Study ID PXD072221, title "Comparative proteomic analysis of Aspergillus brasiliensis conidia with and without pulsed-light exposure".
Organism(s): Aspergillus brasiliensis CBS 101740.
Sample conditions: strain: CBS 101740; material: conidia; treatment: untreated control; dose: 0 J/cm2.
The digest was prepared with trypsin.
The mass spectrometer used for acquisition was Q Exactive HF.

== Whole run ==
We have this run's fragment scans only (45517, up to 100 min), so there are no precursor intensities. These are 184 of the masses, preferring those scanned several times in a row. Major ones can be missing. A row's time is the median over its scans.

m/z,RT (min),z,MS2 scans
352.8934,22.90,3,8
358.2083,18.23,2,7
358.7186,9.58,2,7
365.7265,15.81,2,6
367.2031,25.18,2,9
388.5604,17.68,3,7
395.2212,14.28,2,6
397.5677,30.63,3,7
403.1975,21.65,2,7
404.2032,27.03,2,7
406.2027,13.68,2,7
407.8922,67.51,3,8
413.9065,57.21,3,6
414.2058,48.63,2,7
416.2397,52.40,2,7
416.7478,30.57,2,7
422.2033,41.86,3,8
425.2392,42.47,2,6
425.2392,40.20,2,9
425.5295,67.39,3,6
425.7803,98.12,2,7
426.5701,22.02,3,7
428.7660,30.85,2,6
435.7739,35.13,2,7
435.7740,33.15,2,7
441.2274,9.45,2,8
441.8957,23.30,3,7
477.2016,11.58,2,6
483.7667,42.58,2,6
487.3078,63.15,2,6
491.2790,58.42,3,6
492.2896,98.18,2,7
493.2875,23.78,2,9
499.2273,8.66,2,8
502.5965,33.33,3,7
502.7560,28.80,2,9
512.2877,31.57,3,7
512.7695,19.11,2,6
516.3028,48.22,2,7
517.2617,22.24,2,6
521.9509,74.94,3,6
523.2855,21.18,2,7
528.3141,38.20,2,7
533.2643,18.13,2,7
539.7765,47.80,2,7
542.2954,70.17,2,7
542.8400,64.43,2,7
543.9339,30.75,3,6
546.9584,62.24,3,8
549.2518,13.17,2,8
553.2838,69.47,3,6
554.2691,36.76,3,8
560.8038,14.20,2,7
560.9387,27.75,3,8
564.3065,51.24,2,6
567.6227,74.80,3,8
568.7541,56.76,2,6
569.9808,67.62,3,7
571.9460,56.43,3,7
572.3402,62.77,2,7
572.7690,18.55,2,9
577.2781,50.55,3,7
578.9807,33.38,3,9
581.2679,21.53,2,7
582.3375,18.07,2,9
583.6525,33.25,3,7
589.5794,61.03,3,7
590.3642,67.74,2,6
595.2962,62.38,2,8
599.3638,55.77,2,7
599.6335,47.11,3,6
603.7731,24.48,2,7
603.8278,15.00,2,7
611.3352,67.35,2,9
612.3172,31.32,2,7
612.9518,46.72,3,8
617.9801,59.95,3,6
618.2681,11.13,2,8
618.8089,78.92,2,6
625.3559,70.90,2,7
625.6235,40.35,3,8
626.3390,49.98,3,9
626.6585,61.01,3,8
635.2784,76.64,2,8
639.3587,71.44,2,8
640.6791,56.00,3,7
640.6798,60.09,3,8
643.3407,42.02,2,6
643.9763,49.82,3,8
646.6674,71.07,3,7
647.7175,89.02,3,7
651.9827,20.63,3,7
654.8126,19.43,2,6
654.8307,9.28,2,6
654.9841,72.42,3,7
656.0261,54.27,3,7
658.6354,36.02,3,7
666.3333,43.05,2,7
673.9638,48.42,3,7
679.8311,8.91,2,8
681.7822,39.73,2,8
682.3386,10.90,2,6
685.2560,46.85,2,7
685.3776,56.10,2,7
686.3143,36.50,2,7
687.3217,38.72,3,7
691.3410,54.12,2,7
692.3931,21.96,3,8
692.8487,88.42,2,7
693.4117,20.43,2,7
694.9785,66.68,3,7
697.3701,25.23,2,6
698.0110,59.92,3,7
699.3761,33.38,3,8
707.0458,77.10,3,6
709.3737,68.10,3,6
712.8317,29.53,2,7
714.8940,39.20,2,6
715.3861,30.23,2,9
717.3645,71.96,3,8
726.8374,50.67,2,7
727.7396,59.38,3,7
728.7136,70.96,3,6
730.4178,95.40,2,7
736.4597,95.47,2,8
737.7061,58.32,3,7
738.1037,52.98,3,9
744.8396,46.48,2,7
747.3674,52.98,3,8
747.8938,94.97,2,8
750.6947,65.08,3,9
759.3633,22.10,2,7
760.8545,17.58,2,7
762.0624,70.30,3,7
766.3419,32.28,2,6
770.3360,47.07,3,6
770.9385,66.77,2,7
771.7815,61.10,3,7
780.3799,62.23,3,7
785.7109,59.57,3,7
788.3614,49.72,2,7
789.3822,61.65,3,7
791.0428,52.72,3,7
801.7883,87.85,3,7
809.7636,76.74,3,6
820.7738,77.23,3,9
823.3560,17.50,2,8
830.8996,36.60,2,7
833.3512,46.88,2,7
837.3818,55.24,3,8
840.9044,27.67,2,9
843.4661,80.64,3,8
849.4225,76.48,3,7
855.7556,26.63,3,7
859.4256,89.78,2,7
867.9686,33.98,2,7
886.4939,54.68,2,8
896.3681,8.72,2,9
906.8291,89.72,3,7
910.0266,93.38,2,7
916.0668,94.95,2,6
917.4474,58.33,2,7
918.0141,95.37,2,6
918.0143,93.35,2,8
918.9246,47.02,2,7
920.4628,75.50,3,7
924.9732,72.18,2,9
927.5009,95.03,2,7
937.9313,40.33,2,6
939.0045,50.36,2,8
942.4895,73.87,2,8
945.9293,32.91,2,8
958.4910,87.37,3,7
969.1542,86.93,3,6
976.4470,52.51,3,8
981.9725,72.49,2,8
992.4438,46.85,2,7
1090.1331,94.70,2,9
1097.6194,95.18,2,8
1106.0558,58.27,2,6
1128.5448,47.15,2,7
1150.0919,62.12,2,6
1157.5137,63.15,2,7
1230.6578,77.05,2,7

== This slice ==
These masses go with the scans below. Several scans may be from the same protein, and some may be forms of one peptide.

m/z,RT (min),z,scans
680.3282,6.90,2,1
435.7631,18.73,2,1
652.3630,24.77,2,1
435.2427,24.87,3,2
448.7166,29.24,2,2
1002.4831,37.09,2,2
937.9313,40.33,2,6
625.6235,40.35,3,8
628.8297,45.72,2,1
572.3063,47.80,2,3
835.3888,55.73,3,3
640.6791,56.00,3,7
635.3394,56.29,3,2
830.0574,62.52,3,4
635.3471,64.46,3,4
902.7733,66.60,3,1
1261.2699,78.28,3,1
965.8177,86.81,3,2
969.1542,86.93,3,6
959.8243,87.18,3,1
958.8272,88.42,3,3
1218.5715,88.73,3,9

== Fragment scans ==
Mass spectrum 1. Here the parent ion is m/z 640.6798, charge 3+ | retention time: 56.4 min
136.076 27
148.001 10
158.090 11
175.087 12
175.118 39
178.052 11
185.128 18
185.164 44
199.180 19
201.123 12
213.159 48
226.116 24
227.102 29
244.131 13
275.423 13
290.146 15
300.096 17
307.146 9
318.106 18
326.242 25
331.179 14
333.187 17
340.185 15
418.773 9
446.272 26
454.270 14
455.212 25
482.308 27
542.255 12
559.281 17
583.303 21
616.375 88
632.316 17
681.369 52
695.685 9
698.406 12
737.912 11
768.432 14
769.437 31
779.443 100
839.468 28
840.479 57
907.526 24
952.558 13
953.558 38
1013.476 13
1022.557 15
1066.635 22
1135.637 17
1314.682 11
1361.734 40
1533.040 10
Fragment matches:
y1: 175.118
y3: 333.187
y4: 446.272
y6: 616.375
y7: 779.443
y8: 907.526
y8^2: 454.270
y9: 1022.557
y10: 1135.637
y12: 1361.734
y12^2: 681.369
y13^2: 737.912
b2: 331.179
b4: 559.281
b8: 1013.476
y1-NH3: 158.090
b4-NH3: 542.255
IS internal: 201.123
PE internal: 227.102
W(+15.99)D internal: 318.106
IPE internal: 340.185
DIPE internal: 455.212
PELDK internal: 583.303
imm. Y: 136.076
Shortlist:
1. KW(+15.99)DIPELDKYGIISAR (leaning)
Source protein: Phosphatidylserine decarboxylase (ASPBRDRAFT_49221, A0A1L9U396), if the peptide is right

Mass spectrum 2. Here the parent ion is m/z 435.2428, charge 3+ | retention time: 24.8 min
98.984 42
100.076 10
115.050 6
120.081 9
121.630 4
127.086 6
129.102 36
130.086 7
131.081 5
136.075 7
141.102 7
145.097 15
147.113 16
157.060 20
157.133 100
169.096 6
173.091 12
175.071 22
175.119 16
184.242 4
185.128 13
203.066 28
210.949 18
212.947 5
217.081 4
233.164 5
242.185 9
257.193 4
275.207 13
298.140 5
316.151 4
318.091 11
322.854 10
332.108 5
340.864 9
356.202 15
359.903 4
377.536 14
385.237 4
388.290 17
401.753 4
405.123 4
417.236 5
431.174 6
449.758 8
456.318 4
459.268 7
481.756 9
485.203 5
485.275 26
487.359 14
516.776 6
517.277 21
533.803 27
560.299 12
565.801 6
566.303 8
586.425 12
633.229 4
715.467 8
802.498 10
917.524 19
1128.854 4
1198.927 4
Fragment matches:
y1: 147.113
y2: 275.207
y3: 388.290
y4: 487.359
y5: 586.425
y6: 715.467
y7: 802.498
y7^2: 401.753
y8: 917.524
y8^2: 459.268
y9^2: 516.776
y10^2: 560.299
b2: 185.128
y1-H2O: 129.102
y1-NH3: 130.086
a2: 157.133
ISD-H2O internal: 298.140
ISD internal: 316.151
SDD internal: 318.091
DSE internal: 332.108
SDDS internal: 405.123
ISDD internal: 431.174
Shortlist:
1. AISDDSEVVLKK (confident)
Source protein: Phosphatidylserine decarboxylase (ASPBRDRAFT_49221, A0A1L9U396)

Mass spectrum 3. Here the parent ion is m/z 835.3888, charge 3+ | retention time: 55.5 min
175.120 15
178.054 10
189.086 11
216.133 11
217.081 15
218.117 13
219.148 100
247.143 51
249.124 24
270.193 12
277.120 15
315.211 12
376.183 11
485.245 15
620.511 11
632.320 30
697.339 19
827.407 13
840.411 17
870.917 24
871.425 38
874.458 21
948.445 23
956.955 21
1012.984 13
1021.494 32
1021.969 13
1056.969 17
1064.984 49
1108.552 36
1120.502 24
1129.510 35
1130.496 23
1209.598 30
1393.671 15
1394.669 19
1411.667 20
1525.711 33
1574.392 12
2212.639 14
Fragment matches:
y1: 175.120
y3: 485.245
y4: 632.320
y6: 874.458
y8: 1108.552
y9: 1209.598
y10: 1411.667
y11: 1525.711
y12^2: 827.407
y13^2: 870.917
y15^2: 956.955
y16^2: 1021.494
y17^2: 1064.984
y18^2: 1129.510
b2: 247.143
b3: 376.183
y10-H2O: 1393.671
y10-NH3: 1394.669
y10-H2O^2: 697.339
y15-NH3^2: 948.445
y18-H2O^2: 1120.502
a2: 219.148
TS internal: 189.086
SK internal: 216.133
ES internal: 217.081
y13^2+i: 871.425
Shortlist:
1. VFESEGDSKNW(+15.99)TSFNKFFYR (fairly confident)
Source protein: Phosphatidylserine decarboxylase (ASPBRDRAFT_49221, A0A1L9U396)

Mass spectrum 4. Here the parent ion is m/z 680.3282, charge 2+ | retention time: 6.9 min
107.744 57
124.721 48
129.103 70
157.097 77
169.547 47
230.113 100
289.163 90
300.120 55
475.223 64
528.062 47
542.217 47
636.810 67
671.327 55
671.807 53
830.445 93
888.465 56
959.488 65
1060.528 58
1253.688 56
Fragment matches:
y2: 289.163
y4: 475.223
y7: 830.445
y8: 959.488
y9: 1060.528
y11^2: 636.810
b3: 300.120
a2: 157.097
precursor-H2O^2: 671.327
precursor-NH3^2: 671.807
Shortlist:
1. SPDTELNKGENR (confident)
Source protein: Translation initiation factor IF2/IF5 domain-containing protein (ASPBRDRAFT_191860, A0A1L9UV84)

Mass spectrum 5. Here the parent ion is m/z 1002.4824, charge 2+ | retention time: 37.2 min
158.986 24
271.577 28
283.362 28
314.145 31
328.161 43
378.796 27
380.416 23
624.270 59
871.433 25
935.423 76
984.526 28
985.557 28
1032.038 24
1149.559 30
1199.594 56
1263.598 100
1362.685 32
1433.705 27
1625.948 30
Fragment matches:
y8: 935.423
y10: 1149.559
y11: 1263.598
y13: 1433.705
y8-CH4SO: 871.433
b6-H2O: 624.270
AQN internal: 314.145
QAQ internal: 328.161
Shortlist:
1. EQAQNAVNTLSNQNLM(+15.99)GR (fairly confident)
Source protein: RRM domain-containing protein (ASPBRDRAFT_121603, A0A1L9UNF0)

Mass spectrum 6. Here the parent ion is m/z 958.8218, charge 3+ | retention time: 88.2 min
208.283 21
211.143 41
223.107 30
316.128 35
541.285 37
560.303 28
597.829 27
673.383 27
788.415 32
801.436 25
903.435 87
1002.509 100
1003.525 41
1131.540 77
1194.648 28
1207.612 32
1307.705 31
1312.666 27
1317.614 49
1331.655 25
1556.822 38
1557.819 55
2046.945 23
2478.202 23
Fragment matches:
y6: 673.383
y7: 788.415
y8: 903.435
y9: 1002.509
y10: 1131.540
y11: 1317.614
y20^2: 1207.612
y22^2: 1312.666
b5: 560.303
b11: 1331.655
b13: 1557.819
a2: 223.107
PI internal: 211.143
WE internal: 316.128
Shortlist:
1. YSPIVQ(+0.98)ELRDELLWEVDDLDQAVK (leaning)
Source protein: Phosphatidylserine decarboxylase (ASPBRDRAFT_49221, A0A1L9U396), if the peptide is right

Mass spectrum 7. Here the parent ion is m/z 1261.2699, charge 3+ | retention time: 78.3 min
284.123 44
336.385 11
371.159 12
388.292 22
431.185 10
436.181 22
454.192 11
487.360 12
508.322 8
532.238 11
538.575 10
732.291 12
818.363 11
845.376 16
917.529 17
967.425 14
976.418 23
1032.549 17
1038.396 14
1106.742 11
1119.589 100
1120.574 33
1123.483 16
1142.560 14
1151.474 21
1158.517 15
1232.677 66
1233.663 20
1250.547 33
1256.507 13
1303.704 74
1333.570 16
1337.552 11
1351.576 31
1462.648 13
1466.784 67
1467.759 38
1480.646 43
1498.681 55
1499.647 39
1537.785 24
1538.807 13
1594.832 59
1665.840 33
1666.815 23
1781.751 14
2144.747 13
Fragment matches:
y3: 388.292
y4: 487.360
y8: 917.529
y9: 1032.549
y10: 1119.589
y11: 1232.677
y12: 1303.704
y13: 1466.784
y14: 1537.785
y15: 1594.832
y16: 1665.840
y22^2: 1142.560
b9: 1038.396
b10: 1151.474
b11: 1250.547
b12: 1351.576
b13: 1498.681
b16: 1781.751
b22^2: 1158.517
b12-H2O: 1333.570
b13-H2O: 1480.646
b18-H2O^2: 976.418
a10: 1123.483
PAD internal: 284.123
Shortlist:
1. EIDSPD(+14.02)DDHIVTFPADSTFAGAYAISDDSEVVLKK (doubtful)
2. EIDSPDD(+14.02)DHIVTFPADSTFAGAYAISDDSEVVLKK (doubtful)
3. EIDSPDDD(+14.02)HIVTFPADSTFAGAYAISDDSEVVLKK (doubtful)
4. EID(+14.02)SPDDDHIVTFPADSTFAGAYAISDDSEVVLKK (doubtful)
Source protein: Phosphatidylserine decarboxylase (ASPBRDRAFT_49221, A0A1L9U396), if the peptide is right

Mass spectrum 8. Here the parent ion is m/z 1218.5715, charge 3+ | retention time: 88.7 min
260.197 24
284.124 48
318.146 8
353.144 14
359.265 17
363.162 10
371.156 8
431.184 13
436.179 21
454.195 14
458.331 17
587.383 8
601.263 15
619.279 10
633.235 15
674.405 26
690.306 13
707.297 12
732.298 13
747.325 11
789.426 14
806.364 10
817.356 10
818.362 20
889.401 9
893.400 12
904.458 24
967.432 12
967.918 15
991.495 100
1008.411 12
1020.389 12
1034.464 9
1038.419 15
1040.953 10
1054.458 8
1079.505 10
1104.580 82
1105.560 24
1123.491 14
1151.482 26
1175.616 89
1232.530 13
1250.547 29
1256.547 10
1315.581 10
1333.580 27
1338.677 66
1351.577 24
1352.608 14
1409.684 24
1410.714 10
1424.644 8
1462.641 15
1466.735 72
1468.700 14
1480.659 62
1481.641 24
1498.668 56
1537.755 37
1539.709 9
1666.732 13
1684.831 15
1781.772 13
Fragment matches:
y2: 260.197
y3: 359.265
y4: 458.331
y5: 587.383
y6: 674.405
y7: 789.426
y8: 904.458
y9: 991.495
y10: 1104.580
y11: 1175.616
y12: 1338.677
y14: 1466.735
y15: 1537.755
y16: 1684.831
b9: 1038.419
b10: 1151.482
b11: 1250.547
b12: 1351.577
b13: 1498.668
b15: 1666.732
b16: 1781.772
b9-H2O: 1020.389
b11-H2O: 1232.530
b12-H2O: 1333.580
b13-H2O: 1480.659
b28-H2O^2: 1481.641
a10: 1123.491
PAD internal: 284.124
PADS internal: 371.156
PD(+14.02)DDHI internal: 707.297
Shortlist:
1. EIDSPD(+14.02)DDHIVTFPADSTFAGAYAISDDSEVVLK (doubtful)
2. EIDSPDDD(+14.02)HIVTFPADSTFAGAYAISDDSEVVLK (doubtful)
3. EIDSPDD(+14.02)DHIVTFPADSTFAGAYAISDDSEVVLK (doubtful)
4. EID(+14.02)SPDDDHIVTFPADSTFAGAYAISDDSEVVLK (doubtful)
Source protein: Phosphatidylserine decarboxylase (ASPBRDRAFT_49221, A0A1L9U396), if the peptide is right

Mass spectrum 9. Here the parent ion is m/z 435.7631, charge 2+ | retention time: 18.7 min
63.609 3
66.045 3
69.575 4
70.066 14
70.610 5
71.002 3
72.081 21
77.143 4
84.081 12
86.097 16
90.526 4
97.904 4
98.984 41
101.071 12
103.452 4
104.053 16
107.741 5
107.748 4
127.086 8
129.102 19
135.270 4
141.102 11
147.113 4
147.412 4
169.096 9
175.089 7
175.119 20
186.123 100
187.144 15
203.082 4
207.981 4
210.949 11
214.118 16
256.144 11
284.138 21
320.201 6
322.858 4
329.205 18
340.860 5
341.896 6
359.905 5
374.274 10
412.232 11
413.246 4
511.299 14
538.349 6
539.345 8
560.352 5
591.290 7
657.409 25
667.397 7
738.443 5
Fragment matches:
y1: 147.113
y3: 374.274
y4: 560.352
y5: 657.409
y5^2: 329.205
b2: 214.118
y1-H2O: 129.102
a2: 186.123
PWK internal: 412.232
VPWK internal: 511.299
imm. P: 70.066
imm. V: 72.081
imm. K-NH3: 84.081
Shortlist:
1. NVPWKVK (fairly confident)
Source protein: Phosphatidylserine decarboxylase (ASPBRDRAFT_49221, A0A1L9U396)

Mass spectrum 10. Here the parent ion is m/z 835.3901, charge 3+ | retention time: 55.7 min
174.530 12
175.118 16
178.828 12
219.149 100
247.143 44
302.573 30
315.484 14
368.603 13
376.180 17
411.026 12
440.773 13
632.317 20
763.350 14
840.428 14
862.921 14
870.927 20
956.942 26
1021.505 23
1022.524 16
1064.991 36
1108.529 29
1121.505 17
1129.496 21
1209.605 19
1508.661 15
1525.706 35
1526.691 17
Fragment matches:
y1: 175.118
y4: 632.317
y7: 1021.505
y8: 1108.529
y9: 1209.605
y11: 1525.706
y11^2: 763.350
y13^2: 870.927
y15^2: 956.942
y17^2: 1064.991
y18^2: 1129.496
b2: 247.143
b3: 376.180
y11-NH3: 1508.661
a2: 219.149
Shortlist:
1. VFESEGDSKNW(+15.99)TSFNKFFYR (tentative)
Source protein: Phosphatidylserine decarboxylase (ASPBRDRAFT_49221, A0A1L9U396), if the peptide is right

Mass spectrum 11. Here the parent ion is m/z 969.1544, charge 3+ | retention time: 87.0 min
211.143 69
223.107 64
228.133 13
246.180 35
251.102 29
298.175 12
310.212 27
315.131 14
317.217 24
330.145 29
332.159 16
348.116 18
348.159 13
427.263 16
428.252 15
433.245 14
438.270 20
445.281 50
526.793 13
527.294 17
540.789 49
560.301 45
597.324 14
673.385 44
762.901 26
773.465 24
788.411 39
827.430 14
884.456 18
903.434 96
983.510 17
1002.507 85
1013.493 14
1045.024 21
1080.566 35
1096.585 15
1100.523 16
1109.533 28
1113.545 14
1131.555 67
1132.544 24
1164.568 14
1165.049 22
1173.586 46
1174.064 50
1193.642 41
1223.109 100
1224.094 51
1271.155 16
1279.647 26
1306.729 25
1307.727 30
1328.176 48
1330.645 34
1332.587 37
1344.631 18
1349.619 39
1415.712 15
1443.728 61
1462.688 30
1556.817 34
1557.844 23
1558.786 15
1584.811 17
Fragment matches:
y2: 246.180
y3: 317.217
y4: 445.281
y6: 673.385
y7: 788.411
y8: 903.434
y9: 1002.507
y10: 1131.555
y11: 1349.619
y12: 1462.688
y17^2: 1045.024
y18^2: 1109.533
y20^2: 1223.109
y21^2: 1279.647
y22^2: 1328.176
b2: 251.102
b3: 348.159
b5: 560.301
b11: 1330.645
b12: 1443.728
b13: 1556.817
b19^2: 1173.586
y4-H2O: 427.263
y4-NH3: 428.252
y10-H2O: 1113.545
y11-NH3: 1332.587
y13-NH3: 1558.786
y18-H2O^2: 1100.523
y21-NH3^2: 1271.155
b3-H2O: 330.145
b19-H2O^2: 1164.568
b19-NH3^2: 1165.049
a2: 223.107
PI internal: 211.143
VQ internal: 228.133
SPI internal: 298.175
PIV internal: 310.212
DQA internal: 315.131
LW(+31.99) internal: 332.159
W(+31.99)E internal: 348.116
PIVQ internal: 438.270
QELR internal: 527.294
Shortlist:
1. YSPIVQELRDELLW(+31.99)EVDDLDQAVK (fairly confident)
Source protein: Phosphatidylserine decarboxylase (ASPBRDRAFT_49221, A0A1L9U396)

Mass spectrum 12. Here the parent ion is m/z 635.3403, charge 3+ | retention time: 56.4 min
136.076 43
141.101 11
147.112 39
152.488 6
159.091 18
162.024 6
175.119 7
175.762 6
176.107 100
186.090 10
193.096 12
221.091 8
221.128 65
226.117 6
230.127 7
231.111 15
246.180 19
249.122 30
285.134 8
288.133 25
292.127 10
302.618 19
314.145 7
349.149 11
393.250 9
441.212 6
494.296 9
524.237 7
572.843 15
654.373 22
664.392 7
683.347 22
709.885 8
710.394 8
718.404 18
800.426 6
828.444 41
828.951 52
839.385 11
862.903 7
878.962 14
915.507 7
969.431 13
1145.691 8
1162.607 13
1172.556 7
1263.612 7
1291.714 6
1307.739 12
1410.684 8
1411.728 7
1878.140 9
Fragment matches:
y1: 147.112
y2: 246.180
y3: 393.250
y4: 494.296
y11^2: 572.843
y12: 1307.739
y12^2: 654.373
y13^2: 718.404
y15^2: 828.444
y16^2: 878.962
b2: 249.122
y13-NH3^2: 709.885
b2-H2O: 231.111
b3-H2O: 288.133
a2: 221.128
GY-CO internal: 193.096
GY internal: 221.091
YQ internal: 292.127
GYQ internal: 349.149
imm. Y: 136.076
y15^2+i: 828.951
Shortlist:
1. FTGYQYGGRPLGITFVK (confident)
Source protein: RRM domain-containing protein (ASPBRDRAFT_121603, A0A1L9UNF0)

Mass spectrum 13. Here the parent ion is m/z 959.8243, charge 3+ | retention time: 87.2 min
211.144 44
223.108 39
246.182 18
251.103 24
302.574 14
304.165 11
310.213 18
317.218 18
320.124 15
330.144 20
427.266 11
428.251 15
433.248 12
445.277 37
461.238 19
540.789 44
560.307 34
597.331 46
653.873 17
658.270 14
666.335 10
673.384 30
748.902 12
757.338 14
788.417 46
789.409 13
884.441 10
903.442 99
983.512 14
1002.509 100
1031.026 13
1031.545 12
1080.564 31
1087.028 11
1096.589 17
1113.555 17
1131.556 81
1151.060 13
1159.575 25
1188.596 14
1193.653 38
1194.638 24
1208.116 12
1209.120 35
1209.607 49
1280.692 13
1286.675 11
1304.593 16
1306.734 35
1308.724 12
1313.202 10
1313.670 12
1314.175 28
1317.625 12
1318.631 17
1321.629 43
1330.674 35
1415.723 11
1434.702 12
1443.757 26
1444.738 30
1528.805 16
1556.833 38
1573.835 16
Compared with scan 11, this peptide measures about 27.99 Da lighter. The peaks in common include that scan's y2, y3, y4, y6, y7, y8, y9 and y10. Shifted by that mass, divided by the ion's charge: that scan's b19^2 to 1159.575, y11 to 1321.629, y12 to 1434.702, y17^2 to 1031.026, y20^2 to 1209.120.
Fragment matches:
y2: 246.182
y3: 317.218
y4: 445.277
y6: 673.384
y7: 788.417
y8: 903.442
y9: 1002.509
y10: 1131.556
y11: 1321.629
y12: 1434.702
y17^2: 1031.026
y20^2: 1209.120
y22^2: 1314.175
b2: 251.103
b4: 461.238
b5: 560.307
b11: 1330.674
b12: 1443.757
b13: 1556.833
b19^2: 1159.575
y4-H2O: 427.266
y4-NH3: 428.251
y10-H2O: 1113.555
y11-NH3: 1304.593
y18-NH3^2: 1087.028
b3-H2O: 330.144
b19-NH3^2: 1151.060
a2: 223.108
a4: 433.248
PI internal: 211.144
LW(+3.99) internal: 304.165
PIV internal: 310.213
W(+3.99)E internal: 320.124
Shortlist:
1. YSPIVQELRDELLW(+3.99)EVDDLDQAVK (fairly confident)
Source protein: Phosphatidylserine decarboxylase (ASPBRDRAFT_49221, A0A1L9U396)

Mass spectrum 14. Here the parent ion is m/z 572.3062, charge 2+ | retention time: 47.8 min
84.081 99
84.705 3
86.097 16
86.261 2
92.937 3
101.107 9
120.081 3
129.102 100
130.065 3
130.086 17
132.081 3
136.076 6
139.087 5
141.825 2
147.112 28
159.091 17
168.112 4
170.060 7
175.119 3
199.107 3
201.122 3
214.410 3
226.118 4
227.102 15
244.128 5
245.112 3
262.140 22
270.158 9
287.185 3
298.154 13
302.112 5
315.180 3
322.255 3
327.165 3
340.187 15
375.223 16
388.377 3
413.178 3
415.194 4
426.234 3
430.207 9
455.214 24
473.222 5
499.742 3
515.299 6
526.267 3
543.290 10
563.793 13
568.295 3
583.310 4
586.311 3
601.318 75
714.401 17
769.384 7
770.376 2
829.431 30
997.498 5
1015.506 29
Fragment matches:
y1: 147.112
y2: 262.140
y3: 375.223
y5: 601.318
y6: 714.401
y7: 829.431
y8: 1015.506
b2: 315.180
b3: 430.207
b4: 543.290
b6: 769.384
b8: 997.498
y1-H2O: 129.102
y1-NH3: 130.086
y2-H2O: 244.128
y2-NH3: 245.112
y5-H2O: 583.310
y8-NH3^2: 499.742
b2-NH3: 298.154
b3-NH3: 413.178
b4-NH3: 526.267
a1: 101.107
a2: 287.185
a4: 515.299
precursor-NH3^2: 563.793
PE-CO internal: 199.107
PE internal: 227.102
WD internal: 302.112
IPE internal: 340.187
WDI internal: 415.194
DIPE internal: 455.214
imm. K-NH3: 84.081
imm. L/I: 86.097
imm. W: 159.091
Shortlist:
1. KWDIPELDK (confident)
Source protein: Phosphatidylserine decarboxylase (ASPBRDRAFT_49221, A0A1L9U396)

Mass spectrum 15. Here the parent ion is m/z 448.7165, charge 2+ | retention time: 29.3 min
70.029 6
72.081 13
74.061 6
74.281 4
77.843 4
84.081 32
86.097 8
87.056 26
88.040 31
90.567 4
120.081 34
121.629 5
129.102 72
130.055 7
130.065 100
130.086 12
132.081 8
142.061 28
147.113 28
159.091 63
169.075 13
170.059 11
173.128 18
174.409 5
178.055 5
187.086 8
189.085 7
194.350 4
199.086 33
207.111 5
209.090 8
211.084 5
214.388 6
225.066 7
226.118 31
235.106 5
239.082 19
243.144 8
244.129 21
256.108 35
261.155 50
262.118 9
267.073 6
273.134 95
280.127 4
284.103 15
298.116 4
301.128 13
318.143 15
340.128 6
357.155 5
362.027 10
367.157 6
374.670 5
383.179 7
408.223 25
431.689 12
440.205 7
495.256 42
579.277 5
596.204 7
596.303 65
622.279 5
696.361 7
Fragment matches:
y1: 147.113
y2: 261.155
y3: 408.223
y4: 495.256
y5: 596.303
b2: 301.128
y1-H2O: 129.102
y1-NH3: 130.086
y2-H2O: 243.144
y2-NH3: 244.129
y5-NH3: 579.277
y6-NH3^2: 383.179
b2-NH3: 284.103
a1: 87.056
a2: 273.134
precursor-NH3^2: 440.205
TS internal: 189.085
SF-CO internal: 207.111
SF internal: 235.106
FN internal: 262.118
imm. T: 74.061
imm. K-NH3: 84.081
imm. F: 120.081
imm. W: 159.091
Shortlist:
1. NWTSFNK (confident)
Source protein: Phosphatidylserine decarboxylase (ASPBRDRAFT_49221, A0A1L9U396)

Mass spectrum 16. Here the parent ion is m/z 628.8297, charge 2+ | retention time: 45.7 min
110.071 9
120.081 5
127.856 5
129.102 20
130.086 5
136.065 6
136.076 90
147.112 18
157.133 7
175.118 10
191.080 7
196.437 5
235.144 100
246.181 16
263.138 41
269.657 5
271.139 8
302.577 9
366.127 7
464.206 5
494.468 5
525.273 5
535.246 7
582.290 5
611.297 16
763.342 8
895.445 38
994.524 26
Fragment matches:
y1: 147.112
y2: 246.181
y5: 611.297
y8: 895.445
y9: 994.524
b2: 263.138
y1-H2O: 129.102
y1-NH3: 130.086
a2: 235.144
VGN internal: 271.139
SYD internal: 366.127
imm. Y: 136.076
Shortlist:
1. VYVGNLSYDVK (confident)
Source protein: RRM domain-containing protein (ASPBRDRAFT_121603, A0A1L9UNF0)

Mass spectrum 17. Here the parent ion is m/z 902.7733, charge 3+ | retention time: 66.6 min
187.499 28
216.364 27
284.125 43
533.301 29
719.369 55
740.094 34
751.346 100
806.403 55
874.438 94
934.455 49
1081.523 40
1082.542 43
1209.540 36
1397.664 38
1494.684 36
Fragment matches:
y5: 533.301
y7: 719.369
y8: 806.403
y9: 934.455
y10: 1081.523
b13: 1397.664
PAD internal: 284.125
Shortlist:
1. AEWGTLHFTAPADVQFQSGEASTVR picked at isotope +1 (fairly confident)
Source protein: Glutaminase (ASPBRDRAFT_144716, A0A1L9UWQ1)

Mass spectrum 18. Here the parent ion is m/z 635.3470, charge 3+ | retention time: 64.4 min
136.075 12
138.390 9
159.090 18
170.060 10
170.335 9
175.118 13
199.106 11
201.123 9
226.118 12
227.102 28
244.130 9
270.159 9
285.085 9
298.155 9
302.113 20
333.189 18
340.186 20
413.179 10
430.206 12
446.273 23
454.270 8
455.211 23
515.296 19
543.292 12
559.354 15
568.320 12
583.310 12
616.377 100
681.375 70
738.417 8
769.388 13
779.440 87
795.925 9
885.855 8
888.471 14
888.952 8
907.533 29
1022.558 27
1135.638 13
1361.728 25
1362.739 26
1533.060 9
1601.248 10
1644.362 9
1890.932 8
Relative to scan 14, the neutral mass is about 760.42 Da heavier. Shared peaks include that scan's b3, b4 and b6. Shifted by that mass: scan 14's y1 to 907.533 (y8 here), y2 to 1022.558 (y9 here), y3 to 1135.638 (y10 here), y5 to 1361.728 (y12 here).
Fragment matches:
y1: 175.118
y3: 333.189
y4: 446.273
y5: 559.354
y6: 616.377
y7: 779.440
y8: 907.533
y8^2: 454.270
y9: 1022.558
y10: 1135.638
y10^2: 568.320
y12: 1361.728
y12^2: 681.375
y15^2: 888.471
b3: 430.206
b4: 543.292
b6: 769.388
b2-NH3: 298.155
b3-NH3: 413.179
a4: 515.296
PE-CO internal: 199.106
IS internal: 201.123
PE internal: 227.102
DK internal: 244.130
WD internal: 302.113
IPE internal: 340.186
DIPE internal: 455.211
PELDK internal: 583.310
imm. Y: 136.075
imm. W: 159.090
y12+i: 1362.739
Shortlist:
1. KWDIPELDKYGIISAR (confident)
Source protein: Phosphatidylserine decarboxylase (ASPBRDRAFT_49221, A0A1L9U396)

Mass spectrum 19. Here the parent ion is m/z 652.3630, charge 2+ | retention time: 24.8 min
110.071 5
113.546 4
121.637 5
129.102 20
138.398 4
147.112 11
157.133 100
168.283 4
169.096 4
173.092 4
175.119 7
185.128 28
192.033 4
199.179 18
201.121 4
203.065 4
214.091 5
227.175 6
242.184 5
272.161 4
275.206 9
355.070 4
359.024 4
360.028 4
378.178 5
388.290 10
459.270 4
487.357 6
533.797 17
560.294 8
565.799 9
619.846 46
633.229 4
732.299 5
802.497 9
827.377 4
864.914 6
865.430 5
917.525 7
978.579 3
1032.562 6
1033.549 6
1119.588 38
Same neutral mass as scan 2, at another charge and at about the same time. Shared peaks include that scan's y1, y2, y3, y4, y7, y8, y8^2 and y10^2.
Fragment matches:
y1: 147.112
y2: 275.206
y3: 388.290
y4: 487.357
y7: 802.497
y8: 917.525
y8^2: 459.270
y9: 1032.562
y10: 1119.588
y10^2: 560.294
b2: 185.128
b3: 272.161
y1-H2O: 129.102
a2: 157.133
IS internal: 201.121
SD internal: 203.065
LK internal: 242.184
Shortlist:
1. AISDDSEVVLKK (confident)
Source protein: Phosphatidylserine decarboxylase (ASPBRDRAFT_49221, A0A1L9U396)

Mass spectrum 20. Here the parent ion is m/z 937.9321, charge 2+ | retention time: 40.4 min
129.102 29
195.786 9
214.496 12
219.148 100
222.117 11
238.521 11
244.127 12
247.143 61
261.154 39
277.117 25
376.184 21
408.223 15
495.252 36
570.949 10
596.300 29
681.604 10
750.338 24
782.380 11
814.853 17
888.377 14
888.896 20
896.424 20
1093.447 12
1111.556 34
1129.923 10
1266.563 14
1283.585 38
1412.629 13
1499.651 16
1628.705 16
Against scan 15, the neutral mass is about 978.43 Da heavier. Shared peaks include scan 15's y2, y3, y4 and y5.
Fragment matches:
y2: 261.154
y3: 408.223
y4: 495.252
y5: 596.300
y6: 782.380
y7: 896.424
y9: 1111.556
y11: 1283.585
y12: 1412.629
y13: 1499.651
y13^2: 750.338
y14: 1628.705
y14^2: 814.853
y15^2: 888.377
b2: 247.143
b3: 376.184
y1-H2O: 129.102
y2-NH3: 244.127
y11-NH3: 1266.563
a2: 219.148
FE internal: 277.117
Shortlist:
1. VFESEGDSKNWTSFNK (confident)
Source protein: Phosphatidylserine decarboxylase (ASPBRDRAFT_49221, A0A1L9U396)

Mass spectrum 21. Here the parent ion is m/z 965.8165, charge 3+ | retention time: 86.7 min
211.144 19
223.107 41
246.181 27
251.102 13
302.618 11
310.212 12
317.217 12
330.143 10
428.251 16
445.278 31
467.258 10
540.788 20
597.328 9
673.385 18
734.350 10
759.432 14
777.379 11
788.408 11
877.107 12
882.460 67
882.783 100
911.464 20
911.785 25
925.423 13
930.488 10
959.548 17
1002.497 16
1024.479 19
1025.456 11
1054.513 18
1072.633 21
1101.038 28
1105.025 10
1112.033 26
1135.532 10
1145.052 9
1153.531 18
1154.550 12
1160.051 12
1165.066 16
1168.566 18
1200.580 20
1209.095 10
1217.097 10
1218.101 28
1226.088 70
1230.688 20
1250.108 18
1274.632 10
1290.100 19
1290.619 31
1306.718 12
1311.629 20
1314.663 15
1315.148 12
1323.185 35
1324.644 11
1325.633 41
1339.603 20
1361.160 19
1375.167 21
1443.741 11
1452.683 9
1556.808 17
Relative to scan 11, the neutral mass is about 10.01 Da lighter. Shared peaks include that scan's b2, b12, b13, y2, y3, y4, y6 and y7. Moved by the same mass, divided by the ion's charge: scan 11's b19^2 to 1168.566, y11 to 1339.603, y12 to 1452.683, y20^2 to 1218.101, y21^2 to 1274.632.
Fragment matches:
y2: 246.181
y3: 317.217
y4: 445.278
y6: 673.385
y7: 788.408
y8: 925.423
y9: 1024.479
y10: 1153.531
y11: 1339.603
y12: 1452.683
y20^2: 1218.101
y21^2: 1274.632
y22^2: 1323.185
y23^3: 911.464
b2: 251.102
b8: 930.488
b12: 1443.741
b13: 1556.808
b17^2: 1054.513
b18^2: 1112.033
b19^2: 1168.566
b20^2: 1226.088
b21^2: 1290.100
b22^2: 1325.633
b23^2: 1375.167
y4-NH3: 428.251
y10-H2O: 1135.532
y20-H2O^2: 1209.095
y22-NH3^2: 1314.663
b3-H2O: 330.143
b19-NH3^2: 1160.051
b20-H2O^2: 1217.097
a2: 223.107
PI internal: 211.144
PIV internal: 310.212
Shortlist:
1. YSPIVQELRDELLWEVDDLDQAVK, carrying a sodium ion in place of a proton (+21.982 Da) at an undetermined site (fairly confident)
Source protein: Phosphatidylserine decarboxylase (ASPBRDRAFT_49221, A0A1L9U396)

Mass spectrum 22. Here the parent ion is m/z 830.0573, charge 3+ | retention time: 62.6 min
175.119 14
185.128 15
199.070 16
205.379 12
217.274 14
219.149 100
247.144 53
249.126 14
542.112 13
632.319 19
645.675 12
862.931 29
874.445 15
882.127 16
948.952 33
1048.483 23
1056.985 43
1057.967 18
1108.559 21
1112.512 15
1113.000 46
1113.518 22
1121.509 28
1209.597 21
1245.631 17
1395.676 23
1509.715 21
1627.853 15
Relative to scan 3, this peptide measures about 15.99 Da lighter. Shared peaks include that scan's b2, y1, y4, y6, y8 and y9. Shifted by that mass, divided by the ion's charge: scan 3's y10 to 1395.676, y11 to 1509.715, y13^2 to 862.931, y15^2 to 948.952, y17^2 to 1056.985.
Fragment matches:
y1: 175.119
y4: 632.319
y6: 874.445
y8: 1108.559
y9: 1209.597
y10: 1395.676
y11: 1509.715
y13^2: 862.931
y15^2: 948.952
y17^2: 1056.985
y18^2: 1121.509
b2: 247.144
y17-NH3^2: 1048.483
y18-H2O^2: 1112.512
y18-NH3^2: 1113.000
a2: 219.149
Shortlist:
1. VFESEGDSKNWTSFNKFFYR (confident)
Source protein: Phosphatidylserine decarboxylase (ASPBRDRAFT_49221, A0A1L9U396)

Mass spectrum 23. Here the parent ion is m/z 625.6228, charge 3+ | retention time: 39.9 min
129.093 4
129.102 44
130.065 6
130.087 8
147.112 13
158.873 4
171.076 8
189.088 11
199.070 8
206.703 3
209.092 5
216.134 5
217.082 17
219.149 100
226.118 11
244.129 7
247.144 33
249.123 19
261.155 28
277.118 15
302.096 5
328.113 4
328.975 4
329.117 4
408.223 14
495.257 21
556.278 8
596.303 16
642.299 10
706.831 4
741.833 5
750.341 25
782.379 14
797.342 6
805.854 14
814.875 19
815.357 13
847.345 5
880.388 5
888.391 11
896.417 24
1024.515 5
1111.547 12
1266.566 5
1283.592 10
The same neutral mass as scan 20, in a different charge state. Shared peaks include scan 20's y4, y5, y6, y7, y9, y11, y13^2 and y15^2.
Fragment matches:
y1: 147.112
y2: 261.155
y3: 408.223
y4: 495.257
y5: 596.303
y6: 782.379
y7: 896.417
y8: 1024.515
y9: 1111.547
y9^2: 556.278
y11: 1283.592
y11^2: 642.299
y12^2: 706.831
y13^2: 750.341
y14^2: 814.875
y15^2: 888.391
b2: 247.144
y1-H2O: 129.102
y1-NH3: 130.087
y2-NH3: 244.129
y11-NH3: 1266.566
y13-NH3^2: 741.833
y14-H2O^2: 805.854
a2: 219.149
TS-H2O internal: 171.076
TS internal: 189.088
ES-H2O internal: 199.070
SK internal: 216.134
ES internal: 217.082
FE-CO internal: 249.123
FE internal: 277.118
EGD internal: 302.096
Shortlist:
1. VFESEGDSKNWTSFNK (confident)
Source protein: Phosphatidylserine decarboxylase (ASPBRDRAFT_49221, A0A1L9U396)

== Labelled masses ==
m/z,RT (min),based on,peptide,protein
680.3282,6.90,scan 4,SPDTELNKGENR,Translation initiation factor IF2/IF5 domain-containing protein (A0A1L9UV84)
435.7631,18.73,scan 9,NVPWKVK,Phosphatidylserine decarboxylase (A0A1L9U396)
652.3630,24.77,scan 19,AISDDSEVVLKK,Phosphatidylserine decarboxylase (A0A1L9U396)
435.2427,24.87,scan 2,AISDDSEVVLKK,Phosphatidylserine decarboxylase (A0A1L9U396)
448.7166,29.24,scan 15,NWTSFNK,Phosphatidylserine decarboxylase (A0A1L9U396)
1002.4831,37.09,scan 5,EQAQNAVNTLSNQNLM(+15.99)GR,RRM domain-containing protein (A0A1L9UNF0)
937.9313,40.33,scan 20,VFESEGDSKNWTSFNK,Phosphatidylserine decarboxylase (A0A1L9U396)
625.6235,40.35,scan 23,VFESEGDSKNWTSFNK,Phosphatidylserine decarboxylase (A0A1L9U396)
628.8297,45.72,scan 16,VYVGNLSYDVK,RRM domain-containing protein (A0A1L9UNF0)
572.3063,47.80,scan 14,KWDIPELDK,Phosphatidylserine decarboxylase (A0A1L9U396)
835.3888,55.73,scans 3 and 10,VFESEGDSKNW(+15.99)TSFNKFFYR,Phosphatidylserine decarboxylase (A0A1L9U396)
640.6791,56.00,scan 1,KW(+15.99)DIPELDKYGIISAR (uncertain),"Phosphatidylserine decarboxylase (A0A1L9U396), if the peptide is right"
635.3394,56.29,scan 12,FTGYQYGGRPLGITFVK,RRM domain-containing protein (A0A1L9UNF0)
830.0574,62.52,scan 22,VFESEGDSKNWTSFNKFFYR,Phosphatidylserine decarboxylase (A0A1L9U396)
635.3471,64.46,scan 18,KWDIPELDKYGIISAR,Phosphatidylserine decarboxylase (A0A1L9U396)
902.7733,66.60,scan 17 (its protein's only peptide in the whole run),AEWGTLHFTAPADVQFQSGEASTVR picked at isotope +1,Glutaminase (A0A1L9UWQ1) (rests on one peptide)
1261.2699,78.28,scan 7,EIDSPD(+14.02)DDHIVTFPADSTFAGAYAISDDSEVVLKK (only a guess),"Phosphatidylserine decarboxylase (A0A1L9U396), if the peptide is right"
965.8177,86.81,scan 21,YSPIVQELRDELLWEVDDLDQAVK with a sodium ion in place of a proton (+21.982 Da) (unlocalised),Phosphatidylserine decarboxylase (A0A1L9U396)
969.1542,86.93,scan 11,YSPIVQELRDELLW(+31.99)EVDDLDQAVK,Phosphatidylserine decarboxylase (A0A1L9U396)
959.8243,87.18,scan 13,YSPIVQELRDELLW(+3.99)EVDDLDQAVK,Phosphatidylserine decarboxylase (A0A1L9U396)
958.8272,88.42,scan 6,YSPIVQ(+0.98)ELRDELLWEVDDLDQAVK (uncertain),"Phosphatidylserine decarboxylase (A0A1L9U396), if the peptide is right"
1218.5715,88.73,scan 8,EIDSPD(+14.02)DDHIVTFPADSTFAGAYAISDDSEVVLK (only a guess),"Phosphatidylserine decarboxylase (A0A1L9U396), if the peptide is right"

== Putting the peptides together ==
- Scans 2, 3, 9, 11, 13, 14, 15, 18, 19, 20, 21, 22 and 23: 8 peptides of Phosphatidylserine decarboxylase (ASPBRDRAFT_49221, A0A1L9U396). These scans cover residues 4-27, 31-46, 142-161, 191-202 and 216-222 of its 437 residues. Scans 1, 6, 7, 8 and 10 may belong here too.
- Scans 5, 12 and 16: 3 peptides of RRM domain-containing protein (ASPBRDRAFT_121603, A0A1L9UNF0). These scans cover residues 109-119, 160-177 and 444-460 of its 487 residues.